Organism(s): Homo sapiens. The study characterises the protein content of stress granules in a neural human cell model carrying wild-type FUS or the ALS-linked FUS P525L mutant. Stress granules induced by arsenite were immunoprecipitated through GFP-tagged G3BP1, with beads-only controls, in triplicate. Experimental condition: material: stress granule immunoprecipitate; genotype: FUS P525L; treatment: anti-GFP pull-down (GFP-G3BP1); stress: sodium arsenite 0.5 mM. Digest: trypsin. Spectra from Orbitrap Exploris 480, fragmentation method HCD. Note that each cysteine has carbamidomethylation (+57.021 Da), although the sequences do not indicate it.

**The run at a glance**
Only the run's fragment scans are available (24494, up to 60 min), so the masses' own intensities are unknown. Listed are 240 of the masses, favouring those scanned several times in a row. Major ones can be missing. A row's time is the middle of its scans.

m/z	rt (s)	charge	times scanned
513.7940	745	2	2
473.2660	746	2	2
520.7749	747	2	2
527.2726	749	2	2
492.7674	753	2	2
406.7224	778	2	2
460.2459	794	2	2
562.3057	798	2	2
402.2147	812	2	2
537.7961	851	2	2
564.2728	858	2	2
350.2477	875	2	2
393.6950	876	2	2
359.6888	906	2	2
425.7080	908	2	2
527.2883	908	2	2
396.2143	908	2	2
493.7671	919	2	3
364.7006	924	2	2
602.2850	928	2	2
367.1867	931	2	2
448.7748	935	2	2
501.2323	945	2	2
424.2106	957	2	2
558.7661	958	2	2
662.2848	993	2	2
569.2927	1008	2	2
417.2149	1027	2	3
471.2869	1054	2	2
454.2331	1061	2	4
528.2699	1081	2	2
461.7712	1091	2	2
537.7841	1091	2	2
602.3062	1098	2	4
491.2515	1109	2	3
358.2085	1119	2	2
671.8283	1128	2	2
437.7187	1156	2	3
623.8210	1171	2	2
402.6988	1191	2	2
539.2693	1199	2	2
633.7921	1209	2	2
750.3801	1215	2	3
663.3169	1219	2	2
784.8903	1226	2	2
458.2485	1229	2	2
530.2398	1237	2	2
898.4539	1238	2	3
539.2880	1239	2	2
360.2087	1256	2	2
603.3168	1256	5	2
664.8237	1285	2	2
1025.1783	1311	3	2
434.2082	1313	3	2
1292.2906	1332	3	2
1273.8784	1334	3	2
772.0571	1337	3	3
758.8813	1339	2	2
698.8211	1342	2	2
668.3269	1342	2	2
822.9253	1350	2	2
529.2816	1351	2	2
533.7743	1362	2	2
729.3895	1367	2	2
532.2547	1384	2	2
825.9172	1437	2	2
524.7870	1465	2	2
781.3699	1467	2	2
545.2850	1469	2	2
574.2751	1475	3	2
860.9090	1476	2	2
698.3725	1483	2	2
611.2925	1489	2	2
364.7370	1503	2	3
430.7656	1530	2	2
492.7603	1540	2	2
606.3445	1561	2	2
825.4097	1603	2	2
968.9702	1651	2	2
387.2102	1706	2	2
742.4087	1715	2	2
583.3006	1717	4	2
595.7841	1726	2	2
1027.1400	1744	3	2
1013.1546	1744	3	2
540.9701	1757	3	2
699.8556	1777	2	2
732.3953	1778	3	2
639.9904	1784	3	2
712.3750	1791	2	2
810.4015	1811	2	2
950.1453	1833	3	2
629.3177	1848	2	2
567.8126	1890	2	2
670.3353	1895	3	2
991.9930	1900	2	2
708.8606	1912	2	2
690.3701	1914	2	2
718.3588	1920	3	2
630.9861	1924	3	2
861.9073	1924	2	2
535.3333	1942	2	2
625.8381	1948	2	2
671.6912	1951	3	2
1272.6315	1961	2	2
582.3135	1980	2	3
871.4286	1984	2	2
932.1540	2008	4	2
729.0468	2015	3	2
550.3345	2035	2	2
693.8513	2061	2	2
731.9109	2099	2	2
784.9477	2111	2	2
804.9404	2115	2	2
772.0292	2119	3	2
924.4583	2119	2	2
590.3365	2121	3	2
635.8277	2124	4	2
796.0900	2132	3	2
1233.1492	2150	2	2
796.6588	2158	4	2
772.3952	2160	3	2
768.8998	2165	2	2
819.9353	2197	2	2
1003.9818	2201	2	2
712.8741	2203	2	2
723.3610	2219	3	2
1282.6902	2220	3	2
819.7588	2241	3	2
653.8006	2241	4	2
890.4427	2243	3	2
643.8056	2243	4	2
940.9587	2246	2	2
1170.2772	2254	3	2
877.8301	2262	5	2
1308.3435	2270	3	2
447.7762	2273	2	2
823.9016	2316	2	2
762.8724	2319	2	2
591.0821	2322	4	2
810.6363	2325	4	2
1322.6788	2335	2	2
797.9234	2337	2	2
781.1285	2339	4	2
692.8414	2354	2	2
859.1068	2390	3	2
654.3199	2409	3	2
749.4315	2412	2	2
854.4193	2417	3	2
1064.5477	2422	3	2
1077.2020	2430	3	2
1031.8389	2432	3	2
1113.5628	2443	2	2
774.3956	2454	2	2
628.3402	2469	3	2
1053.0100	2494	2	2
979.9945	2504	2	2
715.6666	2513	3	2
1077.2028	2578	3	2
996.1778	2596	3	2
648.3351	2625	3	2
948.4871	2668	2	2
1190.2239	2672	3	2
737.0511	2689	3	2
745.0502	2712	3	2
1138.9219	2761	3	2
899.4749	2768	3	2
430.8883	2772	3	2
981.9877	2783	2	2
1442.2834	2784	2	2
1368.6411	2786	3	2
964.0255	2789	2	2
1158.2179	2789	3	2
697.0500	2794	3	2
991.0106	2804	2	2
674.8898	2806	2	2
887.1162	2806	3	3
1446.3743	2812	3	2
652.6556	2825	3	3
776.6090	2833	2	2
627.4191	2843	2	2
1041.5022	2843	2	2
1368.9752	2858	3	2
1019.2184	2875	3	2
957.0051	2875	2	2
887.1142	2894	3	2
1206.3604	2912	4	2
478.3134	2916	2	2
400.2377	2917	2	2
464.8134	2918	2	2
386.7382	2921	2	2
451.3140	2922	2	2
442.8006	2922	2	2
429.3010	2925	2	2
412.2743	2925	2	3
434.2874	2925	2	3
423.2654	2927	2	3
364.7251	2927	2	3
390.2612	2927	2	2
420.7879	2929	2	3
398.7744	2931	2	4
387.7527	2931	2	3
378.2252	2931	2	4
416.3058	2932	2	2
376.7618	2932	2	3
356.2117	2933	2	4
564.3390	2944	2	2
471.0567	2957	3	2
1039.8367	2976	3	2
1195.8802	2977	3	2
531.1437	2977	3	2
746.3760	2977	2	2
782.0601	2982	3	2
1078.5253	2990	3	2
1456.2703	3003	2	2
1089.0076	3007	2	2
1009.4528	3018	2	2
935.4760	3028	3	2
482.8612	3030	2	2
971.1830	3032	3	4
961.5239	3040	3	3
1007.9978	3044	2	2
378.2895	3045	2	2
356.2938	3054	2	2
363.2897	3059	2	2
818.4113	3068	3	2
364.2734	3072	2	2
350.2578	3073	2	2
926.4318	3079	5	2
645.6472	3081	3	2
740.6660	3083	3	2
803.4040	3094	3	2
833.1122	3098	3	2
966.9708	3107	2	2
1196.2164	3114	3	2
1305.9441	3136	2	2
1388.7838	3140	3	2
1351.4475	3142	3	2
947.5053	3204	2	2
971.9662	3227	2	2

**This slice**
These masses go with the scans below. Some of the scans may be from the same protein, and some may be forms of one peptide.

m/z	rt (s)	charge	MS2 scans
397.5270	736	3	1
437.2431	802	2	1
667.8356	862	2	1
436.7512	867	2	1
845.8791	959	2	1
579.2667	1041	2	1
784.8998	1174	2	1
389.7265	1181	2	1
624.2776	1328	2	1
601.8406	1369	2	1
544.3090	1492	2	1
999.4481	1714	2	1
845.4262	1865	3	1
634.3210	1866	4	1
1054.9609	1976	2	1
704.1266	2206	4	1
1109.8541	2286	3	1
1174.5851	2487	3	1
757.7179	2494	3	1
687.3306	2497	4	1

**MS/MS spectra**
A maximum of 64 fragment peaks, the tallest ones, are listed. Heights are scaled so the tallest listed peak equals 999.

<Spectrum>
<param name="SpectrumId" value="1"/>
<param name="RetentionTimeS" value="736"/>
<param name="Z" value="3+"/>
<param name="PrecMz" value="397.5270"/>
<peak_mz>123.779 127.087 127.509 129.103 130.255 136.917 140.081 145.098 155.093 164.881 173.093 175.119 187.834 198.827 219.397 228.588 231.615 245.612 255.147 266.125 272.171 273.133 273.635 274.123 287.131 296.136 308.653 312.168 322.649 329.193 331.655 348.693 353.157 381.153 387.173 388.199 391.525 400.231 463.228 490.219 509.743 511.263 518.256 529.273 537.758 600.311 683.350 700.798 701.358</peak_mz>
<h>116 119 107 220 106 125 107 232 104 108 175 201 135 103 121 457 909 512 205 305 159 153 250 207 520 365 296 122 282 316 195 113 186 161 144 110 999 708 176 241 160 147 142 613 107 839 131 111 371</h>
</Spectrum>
Candidates, best first:
#1 HQSHTAEAGPR [near certain]
Source protein: Pericentrin (PCNT, O95613)
Fragment ions: 145.098 int TA-CO, 173.093 int TA, 175.119 y_1+, 245.612 b_4++, 255.147 y_2-NH3+, 266.125 b_2+, 272.171 y_2+, 287.131 b_5-H2O++, 296.136 b_5++, 312.168 y_3-NH3+, 322.649 b_6-H2O++, 329.193 y_3+, 331.655 b_6++, 353.157 b_3+, 387.173 b_7-H2O++, 391.525 precursor-H2O+++, 400.231 y_4+, 463.228 y_9++, 490.219 b_4+, 511.263 y_5-H2O+, 518.256 y_10-H2O++, 529.273 y_5+, 600.311 y_6+, 683.350 y_7-H2O+, 701.358 y_7+

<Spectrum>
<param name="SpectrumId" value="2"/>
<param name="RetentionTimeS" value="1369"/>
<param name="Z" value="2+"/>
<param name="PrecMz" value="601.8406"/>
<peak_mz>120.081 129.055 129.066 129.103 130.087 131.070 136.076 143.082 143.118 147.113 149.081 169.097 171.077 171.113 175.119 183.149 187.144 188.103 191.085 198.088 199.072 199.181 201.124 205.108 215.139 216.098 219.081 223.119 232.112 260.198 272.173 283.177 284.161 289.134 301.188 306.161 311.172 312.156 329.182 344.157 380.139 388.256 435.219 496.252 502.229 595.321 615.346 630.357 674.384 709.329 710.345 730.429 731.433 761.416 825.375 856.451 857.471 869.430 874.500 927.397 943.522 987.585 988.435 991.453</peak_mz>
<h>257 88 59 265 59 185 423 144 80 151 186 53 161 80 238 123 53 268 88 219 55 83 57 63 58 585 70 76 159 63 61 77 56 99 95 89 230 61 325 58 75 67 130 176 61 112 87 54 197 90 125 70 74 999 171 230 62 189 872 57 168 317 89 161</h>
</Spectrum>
Candidates, best first:
#1 NTLISASQQLK [near certain]
Source protein: Inhibitor of nuclear factor kappa-B kinase subunit alpha (CHUK, O15111)
Fragment ions: 129.103 y_1-H2O+, 130.087 y_1-NH3+, 147.113 y_1+, 187.144 int TL-CO, 188.103 a_2+, 198.088 b_2-H2O+, 199.072 b_2-NH3+, 201.124 int IS, 215.139 int TL, 216.098 b_2+, 260.198 y_2+, 301.188 a_3+, 311.172 b_3-H2O+, 312.156 b_3-NH3+, 329.182 b_3+, 344.157 int SQQ, 388.256 y_3+, 674.384 y_6+, 761.416 y_7+, 857.471 y_8-NH3+, 874.500 y_8+, 987.585 y_9+

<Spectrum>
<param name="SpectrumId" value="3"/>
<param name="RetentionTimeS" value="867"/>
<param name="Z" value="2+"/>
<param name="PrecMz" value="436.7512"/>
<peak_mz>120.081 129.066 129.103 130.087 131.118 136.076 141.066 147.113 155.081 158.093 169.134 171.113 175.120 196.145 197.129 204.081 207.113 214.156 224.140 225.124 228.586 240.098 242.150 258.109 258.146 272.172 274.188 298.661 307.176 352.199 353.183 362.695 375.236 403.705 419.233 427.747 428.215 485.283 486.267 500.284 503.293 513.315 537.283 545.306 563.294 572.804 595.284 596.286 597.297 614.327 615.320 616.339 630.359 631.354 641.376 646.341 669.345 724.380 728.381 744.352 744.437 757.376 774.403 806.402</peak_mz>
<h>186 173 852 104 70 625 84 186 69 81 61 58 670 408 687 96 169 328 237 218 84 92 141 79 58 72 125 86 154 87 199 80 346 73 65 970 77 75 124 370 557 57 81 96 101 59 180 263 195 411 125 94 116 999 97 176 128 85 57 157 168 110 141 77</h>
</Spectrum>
Candidates, best first:
#1 QLQQTVR [near certain]
Source protein: Pericentrin (PCNT, O95613)
Fragment ions: 158.093 y_1-NH3+, 175.120 y_1+, 214.156 a_2+, 224.140 b_2-H2O+, 225.124 b_2-NH3+, 242.150 b_2+, 274.188 y_2+, 307.176 y_5-H2O++, 352.199 b_3-H2O+, 353.183 b_3-NH3+, 375.236 y_3+, 427.747 precursor-H2O++, 485.283 y_4-H2O+, 486.267 y_4-NH3+, 503.293 y_4+, 614.327 y_5-NH3+, 631.354 y_5+, 744.437 y_6+

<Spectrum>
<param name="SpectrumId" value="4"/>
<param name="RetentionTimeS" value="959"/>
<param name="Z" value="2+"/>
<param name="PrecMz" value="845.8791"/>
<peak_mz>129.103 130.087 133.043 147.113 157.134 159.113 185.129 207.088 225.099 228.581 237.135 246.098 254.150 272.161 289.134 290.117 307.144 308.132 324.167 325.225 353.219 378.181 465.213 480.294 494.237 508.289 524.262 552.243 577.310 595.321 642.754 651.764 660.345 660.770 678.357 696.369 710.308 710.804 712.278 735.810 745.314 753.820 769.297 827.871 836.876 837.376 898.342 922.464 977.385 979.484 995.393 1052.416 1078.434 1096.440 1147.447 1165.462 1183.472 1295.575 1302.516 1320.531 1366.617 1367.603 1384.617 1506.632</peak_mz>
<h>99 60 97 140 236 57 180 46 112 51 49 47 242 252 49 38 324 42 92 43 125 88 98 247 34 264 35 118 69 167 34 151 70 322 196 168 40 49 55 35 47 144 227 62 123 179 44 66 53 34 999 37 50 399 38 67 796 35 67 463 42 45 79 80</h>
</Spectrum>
Candidates, best first:
#1 AISVHSTPEGCSSACK [near certain]
Source protein: Insulin-like growth factor 2 mRNA-binding protein 1 (IGF2BP1, Q9NZI8)
Fragment ions: 129.103 y_1-H2O+, 130.087 y_1-NH3+, 133.043 C(cam) immonium, 147.113 y_1+, 157.134 a_2+, 185.129 b_2+, 207.088 int HS-H2O, 225.099 int HS, 237.135 int VH, 254.150 b_3-H2O+, 272.161 b_3+, 289.134 y_2-H2O+, 290.117 y_2-NH3+, 307.144 y_2+, 324.167 int SVH, 353.219 b_4-H2O+, 378.181 y_3+, 465.213 y_4+, 480.294 a_5+, 508.289 b_5+, 552.243 y_5+, 577.310 b_6-H2O+, 595.321 b_6+, 651.764 y_12-H2O++, 660.770 y_12++, 678.357 b_7-H2O+, 696.369 b_7+, 710.308 y_13++, 710.804 y_13++ isotope, 712.278 y_6+, 745.314 y_14-NH3++, 753.820 y_14++, 769.297 y_7+, 836.876 precursor-H2O++, 837.376 precursor-H2O++ isotope, 898.342 y_8+, 922.464 b_9+, 977.385 y_9-H2O+, 979.484 b_10+, 995.393 y_9+, 1078.434 y_10-H2O+, 1096.440 y_10+, 1165.462 y_11-H2O+, 1183.472 y_11+, 1295.575 b_13-H2O+, 1302.516 y_12-H2O+, 1320.531 y_12+, 1366.617 b_14-H2O+, 1384.617 b_14+, 1506.632 y_14+

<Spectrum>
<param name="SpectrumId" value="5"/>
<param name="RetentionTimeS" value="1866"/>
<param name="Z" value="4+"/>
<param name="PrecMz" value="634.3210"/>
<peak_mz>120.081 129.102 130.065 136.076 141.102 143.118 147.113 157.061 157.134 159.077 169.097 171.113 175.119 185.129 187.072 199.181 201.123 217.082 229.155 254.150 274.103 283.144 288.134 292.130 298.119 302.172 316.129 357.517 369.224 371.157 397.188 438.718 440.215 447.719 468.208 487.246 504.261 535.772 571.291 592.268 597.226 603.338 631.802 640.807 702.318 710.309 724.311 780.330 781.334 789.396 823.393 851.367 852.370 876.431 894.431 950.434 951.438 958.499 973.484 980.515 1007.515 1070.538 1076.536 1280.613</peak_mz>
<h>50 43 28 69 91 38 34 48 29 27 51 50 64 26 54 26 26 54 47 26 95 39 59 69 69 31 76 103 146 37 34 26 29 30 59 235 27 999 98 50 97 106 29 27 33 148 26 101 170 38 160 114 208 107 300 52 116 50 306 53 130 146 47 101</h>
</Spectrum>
Candidates, best first:
#1 DESHQILALSEGLAPPSGEPHPPR [near certain]
Source protein: Pericentrin (PCNT, O95613)
Fragment ions: 141.102 int AP-CO, 143.118 int GL-CO, 157.134 int LA-CO, 159.077 int EG-CO, 169.097 int AP, 171.113 int GL, 175.119 y_1+, 185.129 int LA, 187.072 int EG, 201.123 int LS, 217.082 a_2+, 274.103 int SEG, 302.172 y_5++, 357.517 y_10+++, 369.224 y_3+, 371.157 int PSGE, 438.718 y_8++, 447.719 b_8++, 468.208 int PPSGE, 487.246 y_9++, 504.261 b_9++, 535.772 y_10++, 571.291 y_11++, 597.226 b_5+, 603.338 y_5+, 631.802 b_12-H2O++, 640.807 b_12++, 710.309 b_6+, 789.396 y_7+, 823.393 b_7+, 876.431 y_8+, 894.431 b_8+, 973.484 y_9+, 1007.515 b_9+, 1070.538 y_10+, 1076.536 b_10-H2O+, 1280.613 b_12+

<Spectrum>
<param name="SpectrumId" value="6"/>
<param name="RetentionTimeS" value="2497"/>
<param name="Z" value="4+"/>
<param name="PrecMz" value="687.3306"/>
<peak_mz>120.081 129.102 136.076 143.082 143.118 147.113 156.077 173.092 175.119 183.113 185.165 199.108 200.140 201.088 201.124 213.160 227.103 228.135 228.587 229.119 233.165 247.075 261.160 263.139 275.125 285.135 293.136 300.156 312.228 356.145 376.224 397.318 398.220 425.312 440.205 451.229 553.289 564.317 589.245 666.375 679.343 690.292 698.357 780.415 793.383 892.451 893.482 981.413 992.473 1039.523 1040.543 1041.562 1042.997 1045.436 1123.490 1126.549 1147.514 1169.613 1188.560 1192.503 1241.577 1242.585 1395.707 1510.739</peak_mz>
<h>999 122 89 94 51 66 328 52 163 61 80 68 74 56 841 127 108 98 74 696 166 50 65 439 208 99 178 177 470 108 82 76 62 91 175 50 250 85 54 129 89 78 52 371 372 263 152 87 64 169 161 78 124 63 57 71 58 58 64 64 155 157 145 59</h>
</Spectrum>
Candidates, best first:
#1 VEAASGFTSEEKDPEEFLNILFHH [near certain]
Source protein: Ubiquitin carboxyl-terminal hydrolase CYLD (CYLD, Q9NQC7)
Fragment ions: 120.081 F immonium, 143.082 int AA, 156.077 y_1+, 173.092 int EA-CO, 199.108 int PE-CO, 200.140 int LN-CO, 201.088 int EA, 201.124 a_2+, 227.103 int PE, 228.135 int LN, 229.119 b_2+, 233.165 int FL-CO, 261.160 int FL, 275.125 y_2-H2O+, 285.135 int FH, 293.136 y_2+, 300.156 b_3+, 356.145 int PEE, 398.220 int LFH, 440.205 y_3+, 553.289 y_4+, 666.375 y_5+, 698.357 y_11++, 780.415 y_6+, 992.473 y_16++, 1042.997 y_17++, 1169.613 y_9+, 1188.560 y_20++, 1395.707 y_11+, 1510.739 y_12+

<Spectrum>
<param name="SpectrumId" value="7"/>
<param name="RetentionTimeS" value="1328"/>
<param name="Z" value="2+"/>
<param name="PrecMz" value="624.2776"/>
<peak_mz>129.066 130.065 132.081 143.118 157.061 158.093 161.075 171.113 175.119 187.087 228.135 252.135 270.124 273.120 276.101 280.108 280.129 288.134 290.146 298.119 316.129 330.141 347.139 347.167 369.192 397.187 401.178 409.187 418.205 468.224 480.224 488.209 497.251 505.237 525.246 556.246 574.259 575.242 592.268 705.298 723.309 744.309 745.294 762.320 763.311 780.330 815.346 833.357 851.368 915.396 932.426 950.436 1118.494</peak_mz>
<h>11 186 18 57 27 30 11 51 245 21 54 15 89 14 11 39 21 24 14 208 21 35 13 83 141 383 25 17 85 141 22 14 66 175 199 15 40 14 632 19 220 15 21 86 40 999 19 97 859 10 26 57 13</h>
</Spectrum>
Candidates, best first: no peptide assigned

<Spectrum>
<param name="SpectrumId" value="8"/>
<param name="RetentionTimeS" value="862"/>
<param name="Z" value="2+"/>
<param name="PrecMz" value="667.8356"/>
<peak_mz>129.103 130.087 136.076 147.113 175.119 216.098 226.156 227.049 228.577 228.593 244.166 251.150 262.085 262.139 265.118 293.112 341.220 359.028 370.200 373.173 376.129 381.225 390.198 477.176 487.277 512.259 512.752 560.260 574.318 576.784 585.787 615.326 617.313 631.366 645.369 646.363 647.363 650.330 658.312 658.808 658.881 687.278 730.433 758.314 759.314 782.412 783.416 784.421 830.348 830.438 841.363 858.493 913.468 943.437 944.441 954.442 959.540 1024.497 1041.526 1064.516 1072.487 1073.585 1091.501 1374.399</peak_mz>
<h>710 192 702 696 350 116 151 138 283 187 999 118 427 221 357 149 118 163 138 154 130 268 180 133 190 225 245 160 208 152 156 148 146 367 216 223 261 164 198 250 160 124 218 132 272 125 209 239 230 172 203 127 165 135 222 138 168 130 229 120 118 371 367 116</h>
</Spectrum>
Candidates, best first:
#1 TCNTQVHLHPK [near certain]
Source protein: Ubiquitin carboxyl-terminal hydrolase CYLD (CYLD, Q9NQC7)
Fragment ions: 129.103 y_1-H2O+, 130.087 y_1-NH3+, 147.113 y_1+, 226.156 y_2-H2O+, 244.166 y_2+, 262.085 b_2+, 376.129 b_3+, 381.225 y_3+, 477.176 b_4+, 487.277 int VHLH, 617.313 y_10++, 631.366 y_5+, 687.278 b_6-NH3+, 730.433 y_6+, 841.363 b_7+, 858.493 y_7+, 954.442 b_8+, 959.540 y_8+, 1073.585 y_9+, 1091.501 b_9+
Probably mixed in: YEQEHAAIQDK, 2+, precursor 666.32. Ions: 262.139 y_2+, 293.112 b_2+, 390.198 y_3+, 574.318 y_5+, 758.314 b_6+, 782.412 y_7+

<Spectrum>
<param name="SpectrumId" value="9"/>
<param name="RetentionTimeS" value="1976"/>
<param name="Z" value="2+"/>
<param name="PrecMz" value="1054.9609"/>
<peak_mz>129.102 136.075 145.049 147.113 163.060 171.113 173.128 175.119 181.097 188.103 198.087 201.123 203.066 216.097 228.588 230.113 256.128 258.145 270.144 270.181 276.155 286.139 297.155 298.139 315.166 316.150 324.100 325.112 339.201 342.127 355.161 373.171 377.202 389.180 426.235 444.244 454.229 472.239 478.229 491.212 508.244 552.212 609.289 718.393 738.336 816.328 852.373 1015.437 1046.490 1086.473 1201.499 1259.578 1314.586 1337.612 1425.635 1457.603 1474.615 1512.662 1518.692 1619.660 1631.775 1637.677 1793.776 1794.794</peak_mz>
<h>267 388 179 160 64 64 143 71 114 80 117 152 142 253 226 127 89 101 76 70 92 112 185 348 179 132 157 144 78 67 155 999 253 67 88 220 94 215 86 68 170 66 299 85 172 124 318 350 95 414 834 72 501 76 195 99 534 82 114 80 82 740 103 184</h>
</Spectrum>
Candidates, best first:
#1 DSLGVYCIDAYNETMTEK [near certain]
Source protein: TRPM8 channel-associated factor 1 (TCAF1, Q9Y4C2)
Fragment ions: 129.102 y_1-H2O+, 136.075 Y immonium, 147.113 y_1+, 171.113 int LG, 173.128 int SL-CO, 201.123 int SL, 203.066 b_2+, 258.145 y_2-H2O+, 270.181 int LGV, 276.155 y_2+, 298.139 b_3-H2O+, 316.150 b_3+, 324.100 int YC, 355.161 b_4-H2O+, 373.171 b_4+, 377.202 y_3+, 444.244 a_5+, 454.229 b_5-H2O+, 472.239 b_5+, 491.212 y_4-NH3+, 508.244 y_4+, 552.212 int YCID, 609.289 y_5+, 738.336 y_6+, 852.373 y_7+, 1015.437 y_8+, 1086.473 y_9+, 1201.499 y_10+, 1314.586 y_11+, 1474.615 y_12+, 1619.660 y_13-H2O+, 1637.677 y_13+, 1793.776 y_15+, 1794.794 y_15+ isotope

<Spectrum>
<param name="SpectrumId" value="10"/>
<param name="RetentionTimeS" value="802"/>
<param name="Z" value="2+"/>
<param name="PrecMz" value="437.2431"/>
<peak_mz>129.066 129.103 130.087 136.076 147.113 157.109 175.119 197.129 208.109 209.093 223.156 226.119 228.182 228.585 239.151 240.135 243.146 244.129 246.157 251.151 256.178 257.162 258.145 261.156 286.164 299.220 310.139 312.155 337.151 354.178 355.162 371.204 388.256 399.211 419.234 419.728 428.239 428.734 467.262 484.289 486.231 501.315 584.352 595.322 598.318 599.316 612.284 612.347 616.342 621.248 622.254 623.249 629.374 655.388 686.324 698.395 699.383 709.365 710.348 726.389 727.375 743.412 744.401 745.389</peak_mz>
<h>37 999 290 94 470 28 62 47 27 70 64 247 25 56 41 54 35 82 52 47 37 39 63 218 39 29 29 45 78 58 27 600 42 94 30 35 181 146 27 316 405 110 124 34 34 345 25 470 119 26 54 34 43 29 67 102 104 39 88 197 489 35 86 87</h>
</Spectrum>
Candidates, best first:
#1 VRDDLQK [toss-up]
Fragment ions: 129.103 y_1-H2O+, 130.087 y_1-NH3+, 147.113 y_1+, 228.182 a_2+, 239.151 b_2-NH3+, 256.178 b_2+, 257.162 y_2-H2O+, 258.145 y_2-NH3+, 354.178 b_3-NH3+, 371.204 b_3+, 388.256 y_3+, 428.239 precursor-H2O++, 428.734 precursor-NH3++, 486.231 b_4+, 599.316 b_5+, 699.383 a_6+, 709.365 b_6-H2O+, 710.348 b_6-NH3+, 727.375 b_6+

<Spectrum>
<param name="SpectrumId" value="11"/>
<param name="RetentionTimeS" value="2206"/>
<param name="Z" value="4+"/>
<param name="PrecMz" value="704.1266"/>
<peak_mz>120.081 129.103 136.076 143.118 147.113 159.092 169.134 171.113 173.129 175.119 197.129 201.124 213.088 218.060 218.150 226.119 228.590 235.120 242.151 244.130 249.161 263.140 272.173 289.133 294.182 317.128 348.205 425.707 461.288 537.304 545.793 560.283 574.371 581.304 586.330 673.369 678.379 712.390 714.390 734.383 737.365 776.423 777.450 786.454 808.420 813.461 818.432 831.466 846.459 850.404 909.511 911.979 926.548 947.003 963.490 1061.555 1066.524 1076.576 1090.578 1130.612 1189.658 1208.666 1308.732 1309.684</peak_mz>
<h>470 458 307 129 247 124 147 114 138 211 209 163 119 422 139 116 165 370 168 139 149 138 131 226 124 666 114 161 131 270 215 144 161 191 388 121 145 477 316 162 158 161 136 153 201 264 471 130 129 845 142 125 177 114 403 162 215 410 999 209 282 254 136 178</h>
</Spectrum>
Candidates, best first:
#1 DKPPVPSSLASVPDPHLLLPGDFSATR [near certain]
Source protein: Protein SFI1 homolog (SFI1, A8K8P3)
Fragment ions: 120.081 F immonium, 169.134 int PV-CO, 173.129 int SL-CO, 175.119 y_1+, 197.129 int PV, 201.124 int SL, 213.088 int PD, 226.119 b_2-H2O+, 235.120 int PH, 244.130 b_2+, 294.182 int PPV, 348.205 int PHL, 425.707 y_8++, 461.288 int PHLL, 537.304 b_5+, 560.283 int PDPHL, 574.371 int PHLLL, 581.304 y_5+, 586.330 y_11-H2O++, 673.369 int PDPHLL, 712.390 y_13++, 808.420 b_8+, 818.432 y_15++, 850.404 y_8+, 947.003 y_18++, 963.490 y_9+, 1061.555 b_11-H2O+, 1076.576 y_10+, 1090.578 y_21++, 1189.658 y_11+, 1309.684 y_12-NH3+

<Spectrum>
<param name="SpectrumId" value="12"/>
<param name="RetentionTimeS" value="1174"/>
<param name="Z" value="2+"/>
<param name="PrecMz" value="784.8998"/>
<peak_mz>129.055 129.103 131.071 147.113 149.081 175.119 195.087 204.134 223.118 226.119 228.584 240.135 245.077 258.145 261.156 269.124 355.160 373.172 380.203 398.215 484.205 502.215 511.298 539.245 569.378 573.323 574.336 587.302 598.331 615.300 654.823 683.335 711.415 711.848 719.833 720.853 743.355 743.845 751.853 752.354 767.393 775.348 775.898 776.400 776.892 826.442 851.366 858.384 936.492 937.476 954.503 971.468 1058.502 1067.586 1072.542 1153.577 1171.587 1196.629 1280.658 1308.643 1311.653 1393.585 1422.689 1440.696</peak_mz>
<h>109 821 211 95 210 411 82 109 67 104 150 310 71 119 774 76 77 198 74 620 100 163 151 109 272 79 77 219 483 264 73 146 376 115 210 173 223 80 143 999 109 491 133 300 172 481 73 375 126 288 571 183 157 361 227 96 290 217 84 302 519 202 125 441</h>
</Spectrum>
Candidates, best first:
#1 KEDEIQDISLHGGK [near certain]
Source protein: Pericentrin (PCNT, O95613)
Fragment ions: 129.103 y_1-H2O+, 147.113 y_1+, 195.087 int HG, 204.134 y_2+, 240.135 b_2-H2O+, 245.077 int ED, 258.145 b_2+, 261.156 y_3+, 355.160 b_3-H2O+, 373.172 b_3+, 380.203 y_4-H2O+, 398.215 y_4+, 484.205 b_4-H2O+, 502.215 b_4+, 511.298 y_5+, 587.302 a_5+, 598.331 y_6+, 615.300 b_5+, 654.823 b_11++, 683.335 b_12++, 711.415 y_7+, 711.848 b_13++, 720.853 y_13++, 743.355 b_6+, 775.898 precursor-H2O++, 826.442 y_8+, 858.384 b_7+, 936.492 y_9-H2O+, 937.476 y_9-NH3+, 954.503 y_9+, 971.468 b_8+, 1058.502 b_9+, 1067.586 y_10+, 1153.577 b_10-H2O+, 1171.587 b_10+, 1196.629 y_11+, 1308.643 b_11+, 1311.653 y_12+, 1422.689 b_13+, 1440.696 y_13+

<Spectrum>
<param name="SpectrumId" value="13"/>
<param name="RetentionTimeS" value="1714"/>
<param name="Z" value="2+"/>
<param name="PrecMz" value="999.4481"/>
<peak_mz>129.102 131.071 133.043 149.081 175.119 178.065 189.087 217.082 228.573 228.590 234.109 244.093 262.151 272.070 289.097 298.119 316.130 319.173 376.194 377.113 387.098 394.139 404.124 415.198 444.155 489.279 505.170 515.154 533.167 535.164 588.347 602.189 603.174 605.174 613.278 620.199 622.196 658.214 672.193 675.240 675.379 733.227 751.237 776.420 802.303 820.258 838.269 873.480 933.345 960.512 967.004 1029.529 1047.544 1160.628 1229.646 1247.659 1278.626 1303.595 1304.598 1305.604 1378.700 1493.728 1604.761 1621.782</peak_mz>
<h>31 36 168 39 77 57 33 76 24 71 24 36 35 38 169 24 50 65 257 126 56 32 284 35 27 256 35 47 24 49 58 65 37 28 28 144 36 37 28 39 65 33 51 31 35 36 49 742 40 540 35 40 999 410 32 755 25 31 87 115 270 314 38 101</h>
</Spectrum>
Candidates, best first:
#1 SECQDMSLSSPTSVLGGSR [near certain]
Source protein: Pericentrin (PCNT, O95613)
Fragment ions: 133.043 C(cam) immonium, 175.119 y_1+, 189.087 a_2+, 217.082 b_2+, 244.093 int QD, 262.151 y_2+, 289.097 int CQ, 319.173 y_3+, 376.194 y_4+, 377.113 b_3+, 404.124 int CQD, 489.279 y_5+, 505.170 b_4+, 533.167 int ECQD, 535.164 int CQDM, 588.347 y_6+, 602.189 b_5-H2O+, 603.174 b_5-NH3+, 620.199 b_5+, 675.379 y_7+, 733.227 b_6-H2O+, 751.237 b_6+, 776.420 y_8+, 820.258 b_7-H2O+, 838.269 b_7+, 873.480 y_9+, 933.345 b_8-H2O+, 960.512 y_10+, 1029.529 y_11-H2O+, 1047.544 y_11+, 1160.628 y_12+, 1229.646 y_13-H2O+, 1247.659 y_13+, 1378.700 y_14+, 1493.728 y_15+, 1604.761 y_16-NH3+, 1621.782 y_16+

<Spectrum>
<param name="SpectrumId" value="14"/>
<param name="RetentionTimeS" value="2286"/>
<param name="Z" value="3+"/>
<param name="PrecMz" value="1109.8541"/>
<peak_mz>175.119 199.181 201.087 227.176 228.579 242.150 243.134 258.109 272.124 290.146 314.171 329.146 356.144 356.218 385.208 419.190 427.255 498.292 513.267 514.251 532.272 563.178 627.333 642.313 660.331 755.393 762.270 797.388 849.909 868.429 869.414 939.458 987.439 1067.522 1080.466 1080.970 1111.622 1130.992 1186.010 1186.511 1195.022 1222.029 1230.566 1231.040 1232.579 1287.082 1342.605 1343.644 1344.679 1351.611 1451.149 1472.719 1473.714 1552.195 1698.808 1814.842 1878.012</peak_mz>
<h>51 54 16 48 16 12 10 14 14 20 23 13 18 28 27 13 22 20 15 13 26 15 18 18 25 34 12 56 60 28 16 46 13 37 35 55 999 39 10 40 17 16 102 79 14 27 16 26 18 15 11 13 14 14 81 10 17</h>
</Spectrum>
Candidates, best first:
#1 LLEAAEQLAQTGECDPEEIYQAAHQLEDR [near certain]
Source protein: Triple functional domain protein (TRIO, O75962)
Fragment ions: 175.119 y_1+, 199.181 a_2+, 201.087 int EA, 227.176 b_2+, 242.150 int QL, 243.134 int LE, 258.109 int EQ, 272.124 int EAA, 290.146 y_2+, 314.171 int LEA, 329.146 int AEQ, 356.144 int PEE, 356.218 b_3+, 385.208 int LEAA, 419.190 y_3+, 427.255 b_4+, 498.292 b_5+, 532.272 y_4+, 627.333 b_6+, 660.331 y_5+, 755.393 b_7+, 797.388 y_6+, 849.909 y_14++, 868.429 y_7+, 939.458 y_8+, 987.439 y_16++, 1067.522 y_9+, 1080.466 y_18++, 1080.970 y_18++ isotope, 1130.992 y_19++, 1186.010 y_20-H2O++, 1186.511 y_20-NH3++, 1195.022 y_20++, 1222.029 y_21-NH3++, 1287.082 y_22++, 1342.605 y_23-NH3++, 1451.149 y_25++, 1472.719 y_12+, 1473.714 y_12+ isotope, 1698.808 y_14+

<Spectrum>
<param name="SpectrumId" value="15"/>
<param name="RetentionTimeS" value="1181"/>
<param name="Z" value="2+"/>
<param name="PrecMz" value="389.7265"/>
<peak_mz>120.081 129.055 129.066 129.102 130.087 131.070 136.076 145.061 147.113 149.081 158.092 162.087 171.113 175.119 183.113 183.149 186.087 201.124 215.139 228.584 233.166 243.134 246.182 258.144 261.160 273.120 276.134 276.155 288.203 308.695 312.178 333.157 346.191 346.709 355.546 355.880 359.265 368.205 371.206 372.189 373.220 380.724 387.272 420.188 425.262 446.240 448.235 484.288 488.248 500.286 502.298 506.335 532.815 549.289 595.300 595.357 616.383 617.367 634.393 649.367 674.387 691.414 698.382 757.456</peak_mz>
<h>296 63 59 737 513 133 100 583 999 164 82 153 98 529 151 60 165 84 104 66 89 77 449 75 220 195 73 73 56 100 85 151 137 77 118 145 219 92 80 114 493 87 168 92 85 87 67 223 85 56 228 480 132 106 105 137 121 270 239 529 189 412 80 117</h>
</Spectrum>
Candidates, best first:
#1 SGQFLVK [near certain]
Source protein: Insulin-like growth factor 2 mRNA-binding protein 1 (IGF2BP1, Q9NZI8)
Fragment ions: 120.081 F immonium, 129.102 y_1-H2O+, 130.087 y_1-NH3+, 145.061 b_2+, 147.113 y_1+, 158.092 int GQ-CO, 186.087 int GQ, 233.166 int FL-CO, 246.182 y_2+, 261.160 int FL, 273.120 b_3+, 276.134 int QF, 333.157 int GQF, 359.265 y_3+, 380.724 precursor-H2O++, 420.188 b_4+, 446.240 int GQFL, 506.335 y_4+, 617.367 y_5-NH3+, 634.393 y_5+, 674.387 y_6-NH3+, 691.414 y_6+

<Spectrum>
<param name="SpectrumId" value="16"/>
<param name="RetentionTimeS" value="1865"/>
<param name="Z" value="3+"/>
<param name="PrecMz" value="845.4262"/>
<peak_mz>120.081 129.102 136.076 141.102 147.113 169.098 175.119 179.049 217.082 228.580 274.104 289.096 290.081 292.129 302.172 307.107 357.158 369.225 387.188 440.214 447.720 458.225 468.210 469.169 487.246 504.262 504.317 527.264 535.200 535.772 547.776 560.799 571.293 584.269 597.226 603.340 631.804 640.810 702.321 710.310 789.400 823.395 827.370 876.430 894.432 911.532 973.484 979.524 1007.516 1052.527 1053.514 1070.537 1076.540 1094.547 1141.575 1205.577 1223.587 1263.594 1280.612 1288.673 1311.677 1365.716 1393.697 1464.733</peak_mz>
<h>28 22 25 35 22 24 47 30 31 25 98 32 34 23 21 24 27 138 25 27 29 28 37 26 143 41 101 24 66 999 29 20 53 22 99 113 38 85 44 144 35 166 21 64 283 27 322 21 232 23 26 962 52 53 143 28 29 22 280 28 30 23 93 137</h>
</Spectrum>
The same neutral mass as scan 5, at another charge and at about the same time. The peaks in common include that scan's y_5++, y_7+, y_8+, y_9+, y_9++, y_10+, y_10++ and y_11++.
Candidates, best first:
#1 DESHQILALSEGLAPPSGEPHPPR [near certain]
Source protein: Pericentrin (PCNT, O95613)
Fragment ions: 141.102 int AP-CO, 169.098 int AP, 175.119 y_1+, 217.082 a_2+, 274.104 int SEG, 302.172 y_5++, 369.225 y_3+, 387.188 int LSEG, 447.720 b_8++, 468.210 int PPSGE, 469.169 b_4+, 487.246 y_9++, 504.262 b_9++, 527.264 y_10-NH3++, 535.772 y_10++, 547.776 b_10++, 571.293 y_11++, 597.226 b_5+, 603.340 y_5+, 631.804 b_12-H2O++, 640.810 b_12++, 710.310 b_6+, 789.400 y_7+, 823.395 b_7+, 876.430 y_8+, 894.432 b_8+, 973.484 y_9+, 979.524 a_9+, 1007.516 b_9+, 1052.527 y_10-H2O+, 1053.514 y_10-NH3+, 1070.537 y_10+, 1076.540 b_10-H2O+, 1094.547 b_10+, 1141.575 y_11+, 1205.577 b_11-H2O+, 1223.587 b_11+, 1263.594 b_12-NH3+, 1280.612 b_12+, 1311.677 y_13+, 1393.697 b_13+, 1464.733 b_14+

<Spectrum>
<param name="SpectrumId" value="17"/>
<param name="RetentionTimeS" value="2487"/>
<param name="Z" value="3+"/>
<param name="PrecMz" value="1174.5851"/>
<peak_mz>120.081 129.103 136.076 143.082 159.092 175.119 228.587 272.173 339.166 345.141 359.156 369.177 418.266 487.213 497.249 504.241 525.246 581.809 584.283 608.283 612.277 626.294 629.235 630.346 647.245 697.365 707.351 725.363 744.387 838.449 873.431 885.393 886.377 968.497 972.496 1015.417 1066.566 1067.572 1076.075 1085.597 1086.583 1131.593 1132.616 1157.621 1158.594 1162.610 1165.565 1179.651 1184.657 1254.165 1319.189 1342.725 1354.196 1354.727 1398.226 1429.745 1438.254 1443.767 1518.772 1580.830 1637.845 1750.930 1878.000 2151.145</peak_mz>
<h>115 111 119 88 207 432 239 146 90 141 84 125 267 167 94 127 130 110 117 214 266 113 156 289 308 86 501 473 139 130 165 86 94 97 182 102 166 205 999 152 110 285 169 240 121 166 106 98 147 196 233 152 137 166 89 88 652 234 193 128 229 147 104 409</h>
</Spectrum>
Candidates, best first:
#1 AATDQCPAAEGWIPGFVLGHTSAVIVENPDGTLK [near certain]
Source protein: Triple functional domain protein (TRIO, O75962)
Fragment ions: 120.081 F immonium, 129.103 y_1-H2O+, 143.082 b_2+, 159.092 W immonium, 345.141 int TDQ, 359.156 b_4+, 369.177 int PAAE, 418.266 y_4+, 487.213 b_5+, 612.277 int PAAEGW, 629.235 b_6-H2O+, 630.346 y_6+, 647.245 b_6+, 744.387 y_7+, 873.431 y_8+, 886.377 b_9+, 972.496 y_9+, 1015.417 b_10+, 1067.572 y_10-H2O+, 1076.075 y_21++, 1132.616 y_22++, 1184.657 y_11+, 1254.165 y_24++, 1342.725 y_13+, 1354.196 y_26++, 1429.745 y_28-NH3++, 1438.254 y_28++, 1443.767 y_14+, 1580.830 y_15+, 1637.845 y_16+, 1750.930 y_17+, 2151.145 y_21+

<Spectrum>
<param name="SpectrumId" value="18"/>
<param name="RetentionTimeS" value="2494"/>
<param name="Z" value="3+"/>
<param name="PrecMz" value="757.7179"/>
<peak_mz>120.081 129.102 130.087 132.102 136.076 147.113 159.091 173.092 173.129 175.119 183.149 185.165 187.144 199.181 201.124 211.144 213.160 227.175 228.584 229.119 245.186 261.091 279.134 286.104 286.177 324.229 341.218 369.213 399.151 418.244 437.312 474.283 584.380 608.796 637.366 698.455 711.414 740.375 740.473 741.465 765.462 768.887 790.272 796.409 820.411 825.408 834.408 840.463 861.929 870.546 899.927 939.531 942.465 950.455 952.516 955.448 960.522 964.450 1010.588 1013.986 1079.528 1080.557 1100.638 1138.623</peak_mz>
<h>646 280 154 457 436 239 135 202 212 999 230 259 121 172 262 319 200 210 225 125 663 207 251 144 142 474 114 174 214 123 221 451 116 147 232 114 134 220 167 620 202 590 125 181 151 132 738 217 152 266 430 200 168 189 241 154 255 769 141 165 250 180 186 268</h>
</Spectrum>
Candidates, best first:
#1 VSSLLHKPEFPDGEMMEVLI [very likely]
Source protein: Angiomotin-like protein 1 (AMOTL1, Q8IY63)
Fragment ions: 120.081 F immonium, 132.102 y_1+, 227.175 y_2-H2O+, 245.186 y_2+, 369.213 b_4-H2O+, 399.151 int PDGE, 637.366 b_6+, 765.462 b_7+, 768.887 b_14++, 825.408 b_15-H2O++, 834.408 b_15++, 899.927 b_16++, 955.448 b_17-H2O++, 964.450 b_17++, 1013.986 b_18++, 1138.623 b_10+

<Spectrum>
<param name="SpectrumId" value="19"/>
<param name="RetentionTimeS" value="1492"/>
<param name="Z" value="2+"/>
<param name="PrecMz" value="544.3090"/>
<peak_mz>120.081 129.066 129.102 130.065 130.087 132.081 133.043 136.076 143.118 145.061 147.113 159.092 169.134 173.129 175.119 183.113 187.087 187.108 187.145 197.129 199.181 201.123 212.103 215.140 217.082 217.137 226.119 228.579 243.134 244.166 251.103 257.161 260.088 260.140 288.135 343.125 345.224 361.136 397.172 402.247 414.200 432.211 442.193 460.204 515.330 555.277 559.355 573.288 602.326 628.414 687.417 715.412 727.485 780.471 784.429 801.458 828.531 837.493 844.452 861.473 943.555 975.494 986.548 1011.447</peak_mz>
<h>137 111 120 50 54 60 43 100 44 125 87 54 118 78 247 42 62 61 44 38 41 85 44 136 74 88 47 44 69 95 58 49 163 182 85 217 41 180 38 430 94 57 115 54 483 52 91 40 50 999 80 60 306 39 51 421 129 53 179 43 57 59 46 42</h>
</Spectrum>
Candidates, best first:
#1 SGDTVLIGAVR [near certain]
Source protein: Kinase D-interacting substrate of 220 kDa (KIDINS220, Q9ULH0)
Fragment ions: 129.066 int GA, 145.061 b_2+, 173.129 int TV-CO, 175.119 y_1+, 183.113 int TV-H2O, 201.123 int TV, 217.082 int DT, 257.161 y_2-NH3+, 260.088 b_3+, 343.125 b_4-H2O+, 345.224 y_3+, 361.136 b_4+, 402.247 y_4+, 432.211 a_5+, 442.193 b_5-H2O+, 460.204 b_5+, 515.330 y_5+, 555.277 b_6-H2O+, 573.288 b_6+, 628.414 y_6+, 727.485 y_7+, 828.531 y_8+, 943.555 y_9+

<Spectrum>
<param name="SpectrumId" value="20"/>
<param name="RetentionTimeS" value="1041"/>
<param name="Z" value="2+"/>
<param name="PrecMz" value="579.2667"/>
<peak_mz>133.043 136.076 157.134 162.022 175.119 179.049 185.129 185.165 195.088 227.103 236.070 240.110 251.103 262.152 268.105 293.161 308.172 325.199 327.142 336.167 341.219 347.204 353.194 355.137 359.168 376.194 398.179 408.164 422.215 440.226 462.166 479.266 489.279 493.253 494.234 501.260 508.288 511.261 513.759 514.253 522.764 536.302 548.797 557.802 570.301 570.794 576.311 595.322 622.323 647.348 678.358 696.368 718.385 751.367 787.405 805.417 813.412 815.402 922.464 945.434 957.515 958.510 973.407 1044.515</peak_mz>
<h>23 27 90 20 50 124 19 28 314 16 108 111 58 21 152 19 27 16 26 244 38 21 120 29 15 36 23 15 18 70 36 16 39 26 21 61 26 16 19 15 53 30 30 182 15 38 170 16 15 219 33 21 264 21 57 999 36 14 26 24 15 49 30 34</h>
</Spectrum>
Compared with scan 4, the neutral mass is about 533.22 Da lighter. Shared peaks include scan 4's b_2+, b_5+, b_6+, b_7+ and b_9+. Shifted by that mass: that scan's y_6+ to 179.049 (y_1+ here), y_7+ to 236.070 (y_2+ here), y_9+ to 462.166 (y_4+ here), y_14+ to 973.407 (y_9+ here).
Candidates, best first:
#1 AISVHSTPEGC [very likely]
Source protein: Insulin-like growth factor 2 mRNA-binding protein 1 (IGF2BP1, Q9NZI8)
Fragment ions: 133.043 C(cam) immonium, 157.134 a_2+, 179.049 y_1+, 185.129 b_2+, 236.070 y_2+, 462.166 y_4+, 508.288 b_5+, 595.322 b_6+, 678.358 b_7-H2O+, 696.368 b_7+, 922.464 b_9+, 973.407 y_9+

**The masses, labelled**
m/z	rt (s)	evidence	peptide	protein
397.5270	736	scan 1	HQSHTAEAGPR	PCNT
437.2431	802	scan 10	VRDDLQK (uncertain)	-
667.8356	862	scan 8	TCNTQVHLHPK	CYLD
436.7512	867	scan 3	QLQQTVR	PCNT
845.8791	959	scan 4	AISVHSTPEGCSSACK	IGF2BP1
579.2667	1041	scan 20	AISVHSTPEGC	IGF2BP1
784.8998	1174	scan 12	KEDEIQDISLHGGK	PCNT
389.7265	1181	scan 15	SGQFLVK	IGF2BP1
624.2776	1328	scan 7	no label	-
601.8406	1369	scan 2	NTLISASQQLK	CHUK
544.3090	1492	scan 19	SGDTVLIGAVR	KIDINS220
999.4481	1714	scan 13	SECQDMSLSSPTSVLGGSR	PCNT
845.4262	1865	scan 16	DESHQILALSEGLAPPSGEPHPPR	PCNT
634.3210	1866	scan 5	DESHQILALSEGLAPPSGEPHPPR	PCNT
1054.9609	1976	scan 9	DSLGVYCIDAYNETMTEK	TCAF1
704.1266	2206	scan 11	DKPPVPSSLASVPDPHLLLPGDFSATR	SFI1
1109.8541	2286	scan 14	LLEAAEQLAQTGECDPEEIYQAAHQLEDR	TRIO
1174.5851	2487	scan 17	AATDQCPAAEGWIPGFVLGHTSAVIVENPDGTLK	TRIO
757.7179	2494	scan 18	VSSLLHKPEFPDGEMMEVLI	AMOTL1
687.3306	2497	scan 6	VEAASGFTSEEKDPEEFLNILFHH	CYLD

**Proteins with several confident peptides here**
- Scans 1, 3, 5, 12, 13 and 16: 5 peptides of Pericentrin (PCNT, O95613). These scans cover residues 2183-2212, 2401-2438 and 2933-2939 of its 3336 residues.
- Scans 4, 15 and 20: 3 peptides of Insulin-like growth factor 2 mRNA-binding protein 1 (IGF2BP1, Q9NZI8). These scans cover residues 30-36 and 243-258 of its 577 residues.
- Scans 6 and 8: 2 peptides of Ubiquitin carboxyl-terminal hydrolase CYLD (CYLD, Q9NQC7). These scans cover residues 669-692 and 819-829 of its 956 residues.
- Scans 14 and 17: 2 peptides of Triple functional domain protein (TRIO, O75962). These scans cover residues 627-655 and 2594-2627 of its 3097 residues.